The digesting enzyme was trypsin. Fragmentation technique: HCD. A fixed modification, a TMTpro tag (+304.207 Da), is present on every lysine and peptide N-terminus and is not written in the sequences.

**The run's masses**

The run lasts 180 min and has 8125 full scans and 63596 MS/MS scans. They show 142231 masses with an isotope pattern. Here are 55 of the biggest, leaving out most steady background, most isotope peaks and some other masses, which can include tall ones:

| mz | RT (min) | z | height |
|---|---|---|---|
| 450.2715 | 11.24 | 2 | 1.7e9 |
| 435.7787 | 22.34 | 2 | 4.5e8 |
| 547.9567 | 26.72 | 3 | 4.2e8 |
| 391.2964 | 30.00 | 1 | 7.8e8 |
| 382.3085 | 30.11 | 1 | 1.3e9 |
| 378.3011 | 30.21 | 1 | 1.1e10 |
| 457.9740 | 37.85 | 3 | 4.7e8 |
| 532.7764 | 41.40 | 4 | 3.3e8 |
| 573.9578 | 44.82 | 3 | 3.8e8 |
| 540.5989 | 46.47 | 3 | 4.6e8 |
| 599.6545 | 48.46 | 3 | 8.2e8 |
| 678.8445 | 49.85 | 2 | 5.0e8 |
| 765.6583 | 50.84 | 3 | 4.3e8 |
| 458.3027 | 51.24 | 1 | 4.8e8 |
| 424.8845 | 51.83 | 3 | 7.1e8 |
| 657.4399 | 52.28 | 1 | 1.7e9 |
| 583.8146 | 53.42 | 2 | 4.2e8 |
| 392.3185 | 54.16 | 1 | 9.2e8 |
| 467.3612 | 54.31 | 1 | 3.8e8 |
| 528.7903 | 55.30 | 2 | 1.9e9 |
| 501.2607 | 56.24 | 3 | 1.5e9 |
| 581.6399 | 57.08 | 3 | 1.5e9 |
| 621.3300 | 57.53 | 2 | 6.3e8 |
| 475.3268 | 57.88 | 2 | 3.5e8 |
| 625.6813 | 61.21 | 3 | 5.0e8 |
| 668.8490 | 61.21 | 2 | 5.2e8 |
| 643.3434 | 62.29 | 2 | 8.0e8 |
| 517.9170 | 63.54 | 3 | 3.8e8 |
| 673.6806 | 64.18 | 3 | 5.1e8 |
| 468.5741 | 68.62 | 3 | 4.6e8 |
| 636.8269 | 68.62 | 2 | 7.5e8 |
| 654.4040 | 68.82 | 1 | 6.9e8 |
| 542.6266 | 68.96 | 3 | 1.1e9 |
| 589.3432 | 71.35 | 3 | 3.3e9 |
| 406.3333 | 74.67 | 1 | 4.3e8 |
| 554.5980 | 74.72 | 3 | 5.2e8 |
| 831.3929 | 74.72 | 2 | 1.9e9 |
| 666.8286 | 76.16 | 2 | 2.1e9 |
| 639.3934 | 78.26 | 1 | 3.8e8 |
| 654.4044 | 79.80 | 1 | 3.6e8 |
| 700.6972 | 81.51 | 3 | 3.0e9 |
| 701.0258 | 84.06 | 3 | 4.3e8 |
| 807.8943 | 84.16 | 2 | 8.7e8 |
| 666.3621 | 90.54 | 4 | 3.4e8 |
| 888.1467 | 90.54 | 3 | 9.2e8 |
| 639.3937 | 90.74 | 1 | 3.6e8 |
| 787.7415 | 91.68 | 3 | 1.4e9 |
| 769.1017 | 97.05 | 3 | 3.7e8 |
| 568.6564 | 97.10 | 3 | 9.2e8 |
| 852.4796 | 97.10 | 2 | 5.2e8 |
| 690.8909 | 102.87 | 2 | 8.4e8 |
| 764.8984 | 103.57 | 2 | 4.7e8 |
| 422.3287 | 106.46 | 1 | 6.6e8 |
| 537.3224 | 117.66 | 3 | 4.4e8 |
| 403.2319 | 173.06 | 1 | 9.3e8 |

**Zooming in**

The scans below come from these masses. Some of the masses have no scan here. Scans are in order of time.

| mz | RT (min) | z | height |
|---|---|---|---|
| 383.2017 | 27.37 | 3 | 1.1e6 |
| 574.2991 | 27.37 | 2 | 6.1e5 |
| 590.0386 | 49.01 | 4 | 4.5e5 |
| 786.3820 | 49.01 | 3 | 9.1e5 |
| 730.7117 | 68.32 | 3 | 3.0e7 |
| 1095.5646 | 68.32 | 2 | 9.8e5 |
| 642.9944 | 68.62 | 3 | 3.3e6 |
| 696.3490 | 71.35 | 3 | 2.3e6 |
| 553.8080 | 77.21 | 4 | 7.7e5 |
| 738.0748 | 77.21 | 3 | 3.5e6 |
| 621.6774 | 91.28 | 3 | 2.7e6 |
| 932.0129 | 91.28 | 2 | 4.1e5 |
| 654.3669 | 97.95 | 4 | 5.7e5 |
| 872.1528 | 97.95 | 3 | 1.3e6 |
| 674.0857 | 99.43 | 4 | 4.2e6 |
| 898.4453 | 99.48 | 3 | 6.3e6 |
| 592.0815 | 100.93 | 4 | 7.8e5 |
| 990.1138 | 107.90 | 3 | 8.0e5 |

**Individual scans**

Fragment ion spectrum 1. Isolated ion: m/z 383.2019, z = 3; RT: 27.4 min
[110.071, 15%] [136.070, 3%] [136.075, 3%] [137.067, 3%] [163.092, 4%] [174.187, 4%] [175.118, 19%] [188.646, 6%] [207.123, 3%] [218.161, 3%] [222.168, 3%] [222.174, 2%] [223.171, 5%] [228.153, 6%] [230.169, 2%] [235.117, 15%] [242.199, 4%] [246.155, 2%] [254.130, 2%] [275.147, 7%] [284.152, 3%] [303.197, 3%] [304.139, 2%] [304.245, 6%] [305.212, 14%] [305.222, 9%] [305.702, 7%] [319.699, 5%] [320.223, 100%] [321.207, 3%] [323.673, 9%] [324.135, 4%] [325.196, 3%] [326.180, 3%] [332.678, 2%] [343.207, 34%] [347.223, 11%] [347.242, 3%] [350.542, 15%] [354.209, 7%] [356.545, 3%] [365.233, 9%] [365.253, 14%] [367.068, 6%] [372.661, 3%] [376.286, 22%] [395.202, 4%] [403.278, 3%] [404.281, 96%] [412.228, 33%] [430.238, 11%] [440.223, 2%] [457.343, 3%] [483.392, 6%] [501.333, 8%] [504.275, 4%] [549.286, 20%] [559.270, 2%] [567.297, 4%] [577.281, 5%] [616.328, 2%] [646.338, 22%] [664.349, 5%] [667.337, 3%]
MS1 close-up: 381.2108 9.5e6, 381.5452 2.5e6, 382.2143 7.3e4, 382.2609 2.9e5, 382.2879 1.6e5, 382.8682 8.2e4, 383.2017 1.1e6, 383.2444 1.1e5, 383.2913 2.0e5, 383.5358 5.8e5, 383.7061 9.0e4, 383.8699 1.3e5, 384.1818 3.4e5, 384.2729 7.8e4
Annotated peaks:
y1 +R 175.118
y2 +A 246.155
y3 +P 343.207
y5++ +HS[+79.9663] 324.135
y6++ +P 372.661
b1 +V 404.281
b2 +P 501.333
b3++ +H 319.699
y3-H2O 325.196
y3-NH3 326.180
y4-H3PO4 412.228
y5-H3PO4 549.286
y5-H3PO4++ 275.147
y6-H3PO4 646.338
y6-H3PO4++ 323.673
b4-H3PO4++ 354.209
a1 376.286
p-H3PO4+++ 350.542
internal PH-CO 207.123
internal PH 235.117
Imm-H 110.071
whole tag 305.212
Leading candidate: VPHS[+79.9663]PAR
Conf.: confident, 99%
Other candidates: -

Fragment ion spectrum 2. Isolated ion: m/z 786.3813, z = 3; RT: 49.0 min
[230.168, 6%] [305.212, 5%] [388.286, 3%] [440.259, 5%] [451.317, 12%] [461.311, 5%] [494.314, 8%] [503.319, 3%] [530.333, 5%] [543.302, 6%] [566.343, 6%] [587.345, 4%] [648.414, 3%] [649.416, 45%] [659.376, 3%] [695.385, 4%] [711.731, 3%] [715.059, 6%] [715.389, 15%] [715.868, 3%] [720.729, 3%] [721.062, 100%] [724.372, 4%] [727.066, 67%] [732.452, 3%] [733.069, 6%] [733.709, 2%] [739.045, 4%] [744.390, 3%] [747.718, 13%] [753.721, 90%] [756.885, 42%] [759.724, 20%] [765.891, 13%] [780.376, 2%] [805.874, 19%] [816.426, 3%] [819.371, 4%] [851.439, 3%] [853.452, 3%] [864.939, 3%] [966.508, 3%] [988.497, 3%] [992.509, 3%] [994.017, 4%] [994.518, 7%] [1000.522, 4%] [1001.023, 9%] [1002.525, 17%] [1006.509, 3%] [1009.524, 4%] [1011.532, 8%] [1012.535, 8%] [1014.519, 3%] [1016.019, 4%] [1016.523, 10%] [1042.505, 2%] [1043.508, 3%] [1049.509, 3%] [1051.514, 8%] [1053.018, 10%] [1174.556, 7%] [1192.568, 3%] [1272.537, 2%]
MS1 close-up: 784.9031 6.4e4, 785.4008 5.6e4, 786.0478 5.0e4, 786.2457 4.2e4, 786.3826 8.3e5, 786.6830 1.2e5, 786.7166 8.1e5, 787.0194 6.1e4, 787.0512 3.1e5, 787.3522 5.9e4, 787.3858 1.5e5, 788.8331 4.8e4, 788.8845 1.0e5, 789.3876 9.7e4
Annotated peaks:
y1 +K 451.317
y3 +PT 649.416
y6++ +VRT[+79.9663] 543.302
b1 +R 461.311
b8 1272.537
y4-H3PO4 732.452
y6-H3PO4++ 494.314
y8-H3PO4++ 587.345
y12-H3PO4++ 816.426
b2-H3PO4 530.333
b3-H3PO4 659.376
b6-H3PO4 988.497
b8-H3PO4 1174.556
b11-H3PO4++ 805.874
p-H3PO4+++ 753.721
p-H2O+++ 780.376
whole tag 305.212
Leading candidate: RS[+79.9663]EAEEGEVRT[+79.9663]PTK
Conf.: fairly confident, 95%
Other candidates: -

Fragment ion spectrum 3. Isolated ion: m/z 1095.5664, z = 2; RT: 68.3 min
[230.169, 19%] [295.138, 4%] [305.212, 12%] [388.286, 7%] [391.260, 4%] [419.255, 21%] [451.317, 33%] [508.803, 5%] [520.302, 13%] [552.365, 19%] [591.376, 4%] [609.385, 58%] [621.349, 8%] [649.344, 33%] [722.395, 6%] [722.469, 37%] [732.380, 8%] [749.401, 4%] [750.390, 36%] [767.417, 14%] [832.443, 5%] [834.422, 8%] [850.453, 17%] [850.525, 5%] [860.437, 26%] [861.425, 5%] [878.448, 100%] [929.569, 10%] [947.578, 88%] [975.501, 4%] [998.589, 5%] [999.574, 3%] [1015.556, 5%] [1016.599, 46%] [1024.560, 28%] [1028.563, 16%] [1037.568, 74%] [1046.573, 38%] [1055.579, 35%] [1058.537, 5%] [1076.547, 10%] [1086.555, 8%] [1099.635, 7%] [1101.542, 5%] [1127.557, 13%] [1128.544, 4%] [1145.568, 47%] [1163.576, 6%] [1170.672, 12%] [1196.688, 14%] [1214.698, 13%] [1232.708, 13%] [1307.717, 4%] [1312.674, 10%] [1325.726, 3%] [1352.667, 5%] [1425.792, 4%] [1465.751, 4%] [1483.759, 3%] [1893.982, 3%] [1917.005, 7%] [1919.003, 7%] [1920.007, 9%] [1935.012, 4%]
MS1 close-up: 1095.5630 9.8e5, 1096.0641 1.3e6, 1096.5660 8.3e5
Annotated peaks:
y1 +K 451.317
y2 +T 552.365
y3 +G 609.385
y4 +L 722.469
y5 +Q 850.525
y6 +P 947.578
y9 +PTS[+79.9663] 1312.674
b1 +N 419.255
b2 +T 520.302
b3 +E 649.344
b4 +T 750.390
b5 +Q 878.448
b6 +P 975.501
b7 +T 1076.547
y3-H2O 591.376
y6-H2O 929.569
y7-H3PO4 1016.599
y7-H3PO4++ 508.803
y9-H3PO4 1214.698
b4-H2O 732.380
b5-H2O 860.437
b5-NH3 861.425
b7-H2O 1058.537
b8-H3PO4 1145.568
b11-H3PO4 1483.759
a1 391.260
a3 621.349
a4 722.395
a5 850.453
p-H3PO4++ 1046.573
p-H2O++ 1086.555
whole tag 305.212
Leading candidate: NTETQPTS[+79.9663]PQLGTK
Conf.: confident, 99%
Other candidates: -

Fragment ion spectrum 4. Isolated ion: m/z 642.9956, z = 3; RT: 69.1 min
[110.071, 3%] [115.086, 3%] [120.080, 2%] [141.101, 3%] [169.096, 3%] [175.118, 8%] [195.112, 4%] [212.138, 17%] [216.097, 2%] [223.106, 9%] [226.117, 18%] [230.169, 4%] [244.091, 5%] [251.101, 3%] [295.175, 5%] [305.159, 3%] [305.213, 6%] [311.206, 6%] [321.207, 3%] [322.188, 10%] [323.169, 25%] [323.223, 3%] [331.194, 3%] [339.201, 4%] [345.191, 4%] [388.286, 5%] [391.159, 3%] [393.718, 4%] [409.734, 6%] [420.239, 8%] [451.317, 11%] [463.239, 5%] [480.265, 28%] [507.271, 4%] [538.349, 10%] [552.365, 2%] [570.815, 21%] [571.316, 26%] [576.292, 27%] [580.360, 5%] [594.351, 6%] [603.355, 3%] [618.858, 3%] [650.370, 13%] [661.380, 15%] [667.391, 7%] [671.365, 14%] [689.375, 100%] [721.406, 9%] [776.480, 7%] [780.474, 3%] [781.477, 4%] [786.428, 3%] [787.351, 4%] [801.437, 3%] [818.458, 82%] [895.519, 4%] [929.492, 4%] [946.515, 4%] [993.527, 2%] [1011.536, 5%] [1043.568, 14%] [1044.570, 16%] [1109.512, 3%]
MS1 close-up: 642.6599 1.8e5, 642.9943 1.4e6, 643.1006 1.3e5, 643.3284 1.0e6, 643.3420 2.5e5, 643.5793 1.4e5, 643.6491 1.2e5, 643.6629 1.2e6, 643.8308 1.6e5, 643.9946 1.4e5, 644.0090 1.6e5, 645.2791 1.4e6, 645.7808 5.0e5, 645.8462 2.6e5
Annotated peaks:
y1 +R 175.118
y4 +PAH 480.265
y6 +GI 650.370
y7 +A 721.406
y8 +P 818.458
y8++ 409.734
y9 +Q 946.515
y10 +P 1043.568
y11++ +P 570.815
b1 +D 420.239
b2 +S 507.271
b4 +S[+79.9663]L 787.351
b7 +PPQ 1109.512
y4-NH3 463.239
y8-NH3 801.437
y9-NH3 929.492
b3-H3PO4 576.292
b4-H3PO4 689.375
b5-H3PO4 786.428
b7-H3PO4 1011.536
internal PA-CO 141.101
internal PA 169.096
internal PP 195.112
internal PQ 226.117
internal PPQ 323.169
internal PAGI 339.201
Imm-H 110.071
whole tag 305.213
y11++ isotope 571.316
y10 isotope 1044.570
Leading candidate: DSS[+79.9663]LPPQPAGIPAHR
Conf.: confident, 98%
Other candidates: -

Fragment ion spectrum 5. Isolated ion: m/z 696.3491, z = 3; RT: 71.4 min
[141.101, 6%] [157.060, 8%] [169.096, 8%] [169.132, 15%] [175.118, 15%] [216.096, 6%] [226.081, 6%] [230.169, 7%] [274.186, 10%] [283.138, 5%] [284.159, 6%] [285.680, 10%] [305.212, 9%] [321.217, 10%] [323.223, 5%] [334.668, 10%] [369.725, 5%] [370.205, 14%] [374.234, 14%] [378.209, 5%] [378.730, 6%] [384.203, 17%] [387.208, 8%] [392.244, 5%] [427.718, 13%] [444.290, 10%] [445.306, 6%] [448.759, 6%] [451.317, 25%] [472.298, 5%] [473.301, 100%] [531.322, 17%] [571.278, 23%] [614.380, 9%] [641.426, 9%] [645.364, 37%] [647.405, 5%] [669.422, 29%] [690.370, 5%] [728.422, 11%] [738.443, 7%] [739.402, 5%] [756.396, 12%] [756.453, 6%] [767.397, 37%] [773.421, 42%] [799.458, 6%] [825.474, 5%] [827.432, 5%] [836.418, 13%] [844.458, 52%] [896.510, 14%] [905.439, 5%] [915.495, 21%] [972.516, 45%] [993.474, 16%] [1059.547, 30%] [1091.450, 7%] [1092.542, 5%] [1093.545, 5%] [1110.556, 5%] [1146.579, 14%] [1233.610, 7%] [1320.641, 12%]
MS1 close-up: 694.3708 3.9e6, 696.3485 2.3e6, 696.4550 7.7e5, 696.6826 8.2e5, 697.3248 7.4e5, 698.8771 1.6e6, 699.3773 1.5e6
Annotated peaks:
y1 +R 175.118
y2 +V 274.186
y4 +GI 444.290
y5 +S 531.322
y6 +N 645.364
y7 +Q 773.421
y8 +A 844.458
y9 +A 915.495
y10 +G 972.516
y11 +S 1059.547
y12 +S 1146.579
y13 +S 1233.610
y14 +S 1320.641
b2 +S[+79.9663]V 571.278
b4 +PV 767.397
y7-NH3 756.396
y7-H2O++ 378.209
y8-NH3 827.432
b2-H3PO4 473.301
b4-H3PO4 669.422
b5-H3PO4 756.453
b5-H2O 836.418
a4 739.402
internal SGA 216.096
internal PVS 284.159
whole tag 305.212
Leading candidate: S[+79.9663]VPVSSSSGAAQNSGIVR
Conf.: fairly confident, 95%
Other candidates: -

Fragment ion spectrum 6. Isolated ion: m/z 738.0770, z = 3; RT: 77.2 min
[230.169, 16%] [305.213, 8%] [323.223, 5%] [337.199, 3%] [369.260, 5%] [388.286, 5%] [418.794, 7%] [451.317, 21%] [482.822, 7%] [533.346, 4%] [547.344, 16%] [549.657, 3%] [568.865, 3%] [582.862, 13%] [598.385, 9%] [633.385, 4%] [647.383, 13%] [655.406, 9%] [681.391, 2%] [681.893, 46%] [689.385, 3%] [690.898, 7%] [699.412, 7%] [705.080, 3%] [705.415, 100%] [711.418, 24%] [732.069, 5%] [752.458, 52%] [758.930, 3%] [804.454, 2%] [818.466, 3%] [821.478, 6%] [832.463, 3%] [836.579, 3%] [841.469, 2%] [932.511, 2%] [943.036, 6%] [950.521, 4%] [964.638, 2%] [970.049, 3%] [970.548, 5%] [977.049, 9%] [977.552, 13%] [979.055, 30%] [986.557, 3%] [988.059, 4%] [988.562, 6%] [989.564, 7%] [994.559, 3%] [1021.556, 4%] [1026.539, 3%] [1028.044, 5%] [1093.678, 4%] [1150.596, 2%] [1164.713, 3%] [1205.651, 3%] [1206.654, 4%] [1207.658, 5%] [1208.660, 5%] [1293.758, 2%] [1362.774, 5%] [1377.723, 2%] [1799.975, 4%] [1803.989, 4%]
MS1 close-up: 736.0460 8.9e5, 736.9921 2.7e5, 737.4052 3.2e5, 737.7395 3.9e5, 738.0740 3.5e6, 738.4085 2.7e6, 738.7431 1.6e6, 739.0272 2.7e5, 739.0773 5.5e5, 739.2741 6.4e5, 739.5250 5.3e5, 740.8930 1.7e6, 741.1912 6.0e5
Annotated peaks:
y1 +K 451.317
y2 +F 598.385
y3 +G 655.406
y4 +P 752.458
b1++ +K 369.260
b2 +V 836.579
b2++ 418.794
b3 +Q 964.638
b3++ 482.822
b4 +E 1093.678
b4++ 547.344
b5 +A 1164.713
b5++ 582.862
b6 +E 1293.758
b6++ 647.383
y5-H3PO4 821.478
y6-H3PO4 950.521
y7-H3PO4 1021.556
y8-H3PO4 1150.596
y10-H3PO4 1377.723
b7-H3PO4 1362.774
b7-H3PO4++ 681.893
b9-H3PO4++ 758.930
b10-H3PO4++ 832.463
p-H3PO4+++ 705.415
p-H2O+++ 732.069
whole tag 305.213
Leading candidate: KVQEAES[+79.9663]PGFK
Conf.: confident, 99%
Other candidates: -

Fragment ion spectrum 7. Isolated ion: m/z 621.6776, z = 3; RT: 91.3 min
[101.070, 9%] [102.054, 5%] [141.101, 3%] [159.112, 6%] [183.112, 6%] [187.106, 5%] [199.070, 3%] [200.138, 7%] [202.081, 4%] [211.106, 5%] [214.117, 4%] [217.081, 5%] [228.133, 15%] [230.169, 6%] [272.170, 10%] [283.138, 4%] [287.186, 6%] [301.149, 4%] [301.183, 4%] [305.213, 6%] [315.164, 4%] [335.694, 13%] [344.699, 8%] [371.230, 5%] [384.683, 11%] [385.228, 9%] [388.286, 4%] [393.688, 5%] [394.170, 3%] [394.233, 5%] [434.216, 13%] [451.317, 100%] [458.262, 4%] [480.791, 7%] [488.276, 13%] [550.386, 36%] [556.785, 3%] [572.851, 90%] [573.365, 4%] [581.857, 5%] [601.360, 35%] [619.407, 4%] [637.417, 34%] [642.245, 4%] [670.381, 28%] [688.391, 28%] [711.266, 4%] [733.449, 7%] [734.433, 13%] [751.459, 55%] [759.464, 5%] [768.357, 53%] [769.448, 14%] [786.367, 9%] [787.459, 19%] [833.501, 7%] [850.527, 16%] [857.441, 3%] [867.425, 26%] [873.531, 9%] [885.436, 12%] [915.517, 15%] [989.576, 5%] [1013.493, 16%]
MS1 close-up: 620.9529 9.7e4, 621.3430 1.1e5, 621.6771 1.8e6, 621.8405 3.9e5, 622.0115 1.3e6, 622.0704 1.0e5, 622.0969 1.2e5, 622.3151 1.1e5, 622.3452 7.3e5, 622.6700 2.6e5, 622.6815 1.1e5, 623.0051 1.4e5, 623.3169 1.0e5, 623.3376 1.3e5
Annotated peaks:
y1 +K 451.317
y2 +V 550.386
y3 +S 637.417
y4 +N 751.459
y5 +V 850.527
b5 786.367
b6 +V 885.436
b7 +Q 1013.493
y3-H2O 619.407
y4-H2O 733.449
y4-NH3 734.433
y5-NH3 833.501
y6-H2O++ 480.791
b3-H3PO4 488.276
b4-H3PO4 601.360
b5-H3PO4 688.391
b5-H2O 768.357
b6-H3PO4 787.459
b6-H2O 867.425
b7-H3PO4 915.517
a6 857.441
internal SV-CO 159.112
internal SV 187.106
internal VQ-CO 200.138
internal NS 202.081
internal VN 214.117
internal VQ 228.133
internal VNS-H2O 283.138
internal VNS 301.149
internal SVQ 315.164
Imm-Q 101.070
whole tag 305.213
Leading candidate: GGS[+79.9663]ISVQVNSVK
Conf.: confident, 98%
Other candidates: -

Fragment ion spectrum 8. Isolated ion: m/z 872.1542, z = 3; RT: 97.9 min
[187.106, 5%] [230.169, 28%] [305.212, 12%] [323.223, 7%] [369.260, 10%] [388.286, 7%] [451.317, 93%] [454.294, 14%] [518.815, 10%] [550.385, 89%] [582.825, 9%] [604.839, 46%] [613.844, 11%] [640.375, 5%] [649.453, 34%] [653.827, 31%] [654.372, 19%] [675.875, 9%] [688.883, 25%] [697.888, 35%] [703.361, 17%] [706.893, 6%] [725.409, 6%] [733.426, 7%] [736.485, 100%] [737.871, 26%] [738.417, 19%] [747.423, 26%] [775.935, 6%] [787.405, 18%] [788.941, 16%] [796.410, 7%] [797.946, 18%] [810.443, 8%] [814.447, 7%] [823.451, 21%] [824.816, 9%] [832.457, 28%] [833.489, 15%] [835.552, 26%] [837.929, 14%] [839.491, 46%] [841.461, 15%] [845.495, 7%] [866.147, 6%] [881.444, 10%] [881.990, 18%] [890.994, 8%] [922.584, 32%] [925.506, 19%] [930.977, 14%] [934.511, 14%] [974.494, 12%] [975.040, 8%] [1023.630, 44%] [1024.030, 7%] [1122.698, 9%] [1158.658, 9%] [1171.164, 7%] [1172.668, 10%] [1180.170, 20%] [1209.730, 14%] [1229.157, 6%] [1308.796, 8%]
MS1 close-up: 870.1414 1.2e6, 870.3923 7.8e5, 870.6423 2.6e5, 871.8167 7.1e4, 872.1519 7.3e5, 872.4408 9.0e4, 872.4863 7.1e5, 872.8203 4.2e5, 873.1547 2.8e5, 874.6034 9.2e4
Annotated peaks:
y1 +K 451.317
y2 +V 550.385
y3 +V 649.453
y4 +S 736.485
y5 +V 835.552
y6 +S 922.584
y7 +T 1023.630
y8 +V 1122.698
y9 +S 1209.730
y10 +V 1308.796
b1++ +K 369.260
b6++ 653.827
b7++ +V 703.361
b9++ +SV 796.410
b3-H3PO4++ 454.294
b4-H3PO4++ 518.815
b6-H3PO4++ 604.839
b7-H3PO4++ 654.372
b8-H3PO4++ 697.888
b8-H2O++ 737.871
b9-H3PO4++ 747.423
b9-H2O++ 787.405
b10-H3PO4++ 797.946
b10-H2O++ 837.929
b11-H3PO4++ 841.461
b11-H2O++ 881.444
b12-H3PO4++ 890.994
b12-H2O++ 930.977
b13-H3PO4++ 934.511
b13-H2O++ 974.494
b14-H2O++ 1024.030
p-H3PO4+++ 839.491
p-H2O+++ 866.147
internal VS 187.106
whole tag 305.212
Leading candidate: KTS[+79.9663]EGDVSVTSVSVVK
Conf.: fairly confident, 85%
Other candidates: KT[+79.9663]SEGDVSVTSVSVVK (doubtful, 10%)

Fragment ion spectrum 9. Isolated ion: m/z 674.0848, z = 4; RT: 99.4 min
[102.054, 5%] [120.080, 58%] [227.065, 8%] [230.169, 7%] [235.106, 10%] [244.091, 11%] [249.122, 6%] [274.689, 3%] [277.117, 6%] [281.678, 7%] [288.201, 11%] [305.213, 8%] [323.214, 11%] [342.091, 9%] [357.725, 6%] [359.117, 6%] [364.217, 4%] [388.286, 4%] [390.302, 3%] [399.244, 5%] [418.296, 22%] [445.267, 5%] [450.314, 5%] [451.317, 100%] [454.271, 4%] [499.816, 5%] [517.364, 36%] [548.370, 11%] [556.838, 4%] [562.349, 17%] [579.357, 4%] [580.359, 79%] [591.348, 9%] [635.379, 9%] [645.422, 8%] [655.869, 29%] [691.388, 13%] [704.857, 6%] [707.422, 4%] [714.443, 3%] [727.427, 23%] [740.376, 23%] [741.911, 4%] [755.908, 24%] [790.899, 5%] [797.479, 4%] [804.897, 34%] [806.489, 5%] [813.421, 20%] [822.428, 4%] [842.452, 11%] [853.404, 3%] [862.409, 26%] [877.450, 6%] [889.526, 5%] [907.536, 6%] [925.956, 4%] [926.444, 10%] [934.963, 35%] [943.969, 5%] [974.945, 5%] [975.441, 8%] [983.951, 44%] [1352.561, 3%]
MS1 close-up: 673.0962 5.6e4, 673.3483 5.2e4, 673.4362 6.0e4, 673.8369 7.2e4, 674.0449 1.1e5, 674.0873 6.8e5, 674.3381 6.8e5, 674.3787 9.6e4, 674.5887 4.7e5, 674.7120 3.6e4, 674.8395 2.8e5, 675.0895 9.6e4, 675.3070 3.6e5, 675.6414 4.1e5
Annotated peaks:
y1 +K 451.317
y2 +E 580.359
y3 +F 727.427
y3++ 364.217
y4 +D 842.452
b1 +L 418.296
b2 +V 517.364
b6++ 499.816
b7++ +N 556.838
b9++ +S[+79.9663]E 704.857
b10++ +A 740.376
b11++ +E 804.897
b12++ +D 862.409
b13++ +Q 926.444
b14++ +D 983.951
y2-H2O 562.349
y2-H2O++ 281.678
b8-H3PO4++ 591.348
b9-H3PO4++ 655.869
b10-H3PO4++ 691.388
b11-H3PO4++ 755.908
b12-H3PO4++ 813.421
b12-H2O++ 853.404
b13-H3PO4++ 877.450
b14-H3PO4++ 934.963
b14-H2O++ 974.945
b14-NH3++ 975.441
a1 390.302
internal DQ 244.091
internal FE-CO 249.122
internal FE 277.117
internal DQD 359.117
Imm-E 102.054
Imm-F 120.080
whole tag 305.213
Leading candidate: LVPVERNS[+79.9663]EAEDQDFEK
Conf.: confident, 98%
Other candidates: -

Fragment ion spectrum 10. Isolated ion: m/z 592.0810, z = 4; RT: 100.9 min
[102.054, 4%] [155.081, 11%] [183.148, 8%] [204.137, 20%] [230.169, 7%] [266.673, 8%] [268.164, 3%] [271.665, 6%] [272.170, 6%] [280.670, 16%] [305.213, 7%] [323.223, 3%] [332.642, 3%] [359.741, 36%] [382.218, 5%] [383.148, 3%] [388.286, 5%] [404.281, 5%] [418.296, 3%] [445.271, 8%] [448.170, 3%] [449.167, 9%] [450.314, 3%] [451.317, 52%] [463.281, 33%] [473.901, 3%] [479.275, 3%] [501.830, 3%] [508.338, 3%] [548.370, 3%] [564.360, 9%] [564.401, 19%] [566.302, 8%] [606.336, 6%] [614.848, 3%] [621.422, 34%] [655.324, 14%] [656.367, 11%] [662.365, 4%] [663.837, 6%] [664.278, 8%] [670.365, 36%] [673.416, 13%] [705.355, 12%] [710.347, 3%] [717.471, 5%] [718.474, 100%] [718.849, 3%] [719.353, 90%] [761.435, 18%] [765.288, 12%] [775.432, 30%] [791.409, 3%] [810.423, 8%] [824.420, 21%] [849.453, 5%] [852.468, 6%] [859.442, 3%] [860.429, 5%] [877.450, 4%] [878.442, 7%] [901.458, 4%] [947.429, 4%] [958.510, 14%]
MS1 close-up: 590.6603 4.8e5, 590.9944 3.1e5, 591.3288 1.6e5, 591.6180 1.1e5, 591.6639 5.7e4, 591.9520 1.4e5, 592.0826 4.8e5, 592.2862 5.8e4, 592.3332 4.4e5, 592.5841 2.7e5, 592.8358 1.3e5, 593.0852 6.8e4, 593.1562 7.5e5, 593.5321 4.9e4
Annotated peaks:
y1 +K 451.317
y2 +L 564.401
y3 +G 621.422
y4 +P 718.474
y4++ 359.741
b2 +GT 463.281
b4 +PI 673.416
b9++ 655.324
b10++ +Q 719.353
b12++ +PL 824.420
b14++ +PG 901.458
b2-H2O 445.271
b7-H3PO4 958.510
b9-H3PO4++ 606.336
b10-H3PO4++ 670.365
b10-H2O++ 710.347
b12-H3PO4++ 775.432
b14-H3PO4++ 852.468
internal PG 155.081
internal LPG 268.164
internal PRQ 382.218
Imm-E 102.054
whole tag 305.213
Leading candidate: GTPISES[+79.9663]PRQPLPGLK
Conf.: leaning, 80%
Other candidates: GTPIS[+79.9663]ESPRQPLPGLK (doubtful, 15%)

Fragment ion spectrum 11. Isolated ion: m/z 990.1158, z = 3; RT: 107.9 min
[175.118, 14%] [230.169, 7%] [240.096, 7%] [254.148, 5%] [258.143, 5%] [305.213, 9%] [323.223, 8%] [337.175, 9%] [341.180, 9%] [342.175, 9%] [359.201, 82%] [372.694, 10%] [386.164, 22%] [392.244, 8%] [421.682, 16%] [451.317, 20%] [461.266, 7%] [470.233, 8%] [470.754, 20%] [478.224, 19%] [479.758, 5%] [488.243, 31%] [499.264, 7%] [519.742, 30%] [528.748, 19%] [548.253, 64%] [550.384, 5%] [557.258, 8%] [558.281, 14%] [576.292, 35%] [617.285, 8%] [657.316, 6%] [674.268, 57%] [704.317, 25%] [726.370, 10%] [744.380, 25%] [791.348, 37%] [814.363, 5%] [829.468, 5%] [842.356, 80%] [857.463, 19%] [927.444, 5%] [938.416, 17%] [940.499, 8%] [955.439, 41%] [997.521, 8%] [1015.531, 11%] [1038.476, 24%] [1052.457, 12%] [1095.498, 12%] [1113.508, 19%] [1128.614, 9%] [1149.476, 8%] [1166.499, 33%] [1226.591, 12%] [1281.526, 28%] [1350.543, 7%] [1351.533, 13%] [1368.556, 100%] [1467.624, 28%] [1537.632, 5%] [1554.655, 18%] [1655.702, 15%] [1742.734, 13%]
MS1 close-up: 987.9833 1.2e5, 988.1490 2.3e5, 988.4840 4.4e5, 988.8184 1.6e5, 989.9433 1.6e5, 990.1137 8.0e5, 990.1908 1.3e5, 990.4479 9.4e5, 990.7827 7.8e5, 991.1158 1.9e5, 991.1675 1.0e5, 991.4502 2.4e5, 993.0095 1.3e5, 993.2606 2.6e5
Annotated peaks:
y1 +R 175.118
y3 +PS 359.201
y4 +E 488.243
y5 +E 617.285
y6 +S 704.317
y7 +S 791.348
y8 +F 938.416
y9 +N 1052.457
y10 +N 1166.499
y11 +D 1281.526
y12 +S 1368.556
y13 +V 1467.624
y14 +S 1554.655
y15 +T 1655.702
y16 +S 1742.734
b1 +S 392.244
b3 +S[+79.9663]D 674.268
b5 +PA 842.356
b6 +L 955.439
b8 +TG 1113.508
b9 +L 1226.591
y3-NH3 342.175
y4-H2O 470.233
y10-NH3 1149.476
y12-H2O 1350.543
y12-NH3 1351.533
y14-NH3 1537.632
b2-H3PO4 461.266
b3-H3PO4 576.292
b5-H3PO4 744.380
b6-H3PO4 857.463
b7-H2O 1038.476
b8-H3PO4 1015.531
b8-H2O 1095.498
b9-H3PO4 1128.614
a5 814.363
a6 927.444
internal GLS 258.143
whole tag 305.213
Leading candidate: SS[+79.9663]DPALTGLSTSVSDNNFSSEEPSR
Conf.: confident, 98%
Other candidates: -

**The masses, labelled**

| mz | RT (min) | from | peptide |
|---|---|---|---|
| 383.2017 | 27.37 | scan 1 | VPHS[+79.9663]PAR |
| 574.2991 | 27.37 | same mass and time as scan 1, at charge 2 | VPHS[+79.9663]PAR |
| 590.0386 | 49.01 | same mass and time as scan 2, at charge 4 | RS[+79.9663]EAEEGEVRT[+79.9663]PTK |
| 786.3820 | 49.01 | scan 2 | RS[+79.9663]EAEEGEVRT[+79.9663]PTK |
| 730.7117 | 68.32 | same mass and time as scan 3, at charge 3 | NTETQPTS[+79.9663]PQLGTK |
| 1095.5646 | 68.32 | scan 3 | NTETQPTS[+79.9663]PQLGTK |
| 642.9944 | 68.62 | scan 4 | DSS[+79.9663]LPPQPAGIPAHR |
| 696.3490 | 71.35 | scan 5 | S[+79.9663]VPVSSSSGAAQNSGIVR |
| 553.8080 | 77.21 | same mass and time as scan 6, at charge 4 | KVQEAES[+79.9663]PGFK |
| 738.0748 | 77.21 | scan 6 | KVQEAES[+79.9663]PGFK |
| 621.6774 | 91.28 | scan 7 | GGS[+79.9663]ISVQVNSVK |
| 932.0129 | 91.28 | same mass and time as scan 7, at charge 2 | GGS[+79.9663]ISVQVNSVK |
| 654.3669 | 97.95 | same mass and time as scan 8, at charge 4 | KTS[+79.9663]EGDVSVTSVSVVK (site uncertain) |
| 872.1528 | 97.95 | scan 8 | KTS[+79.9663]EGDVSVTSVSVVK (site uncertain) |
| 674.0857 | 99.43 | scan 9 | LVPVERNS[+79.9663]EAEDQDFEK |
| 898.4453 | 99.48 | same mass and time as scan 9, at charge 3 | LVPVERNS[+79.9663]EAEDQDFEK |
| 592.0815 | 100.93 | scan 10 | GTPISES[+79.9663]PRQPLPGLK (site uncertain) |
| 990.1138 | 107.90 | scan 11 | SS[+79.9663]DPALTGLSTSVSDNNFSSEEPSR |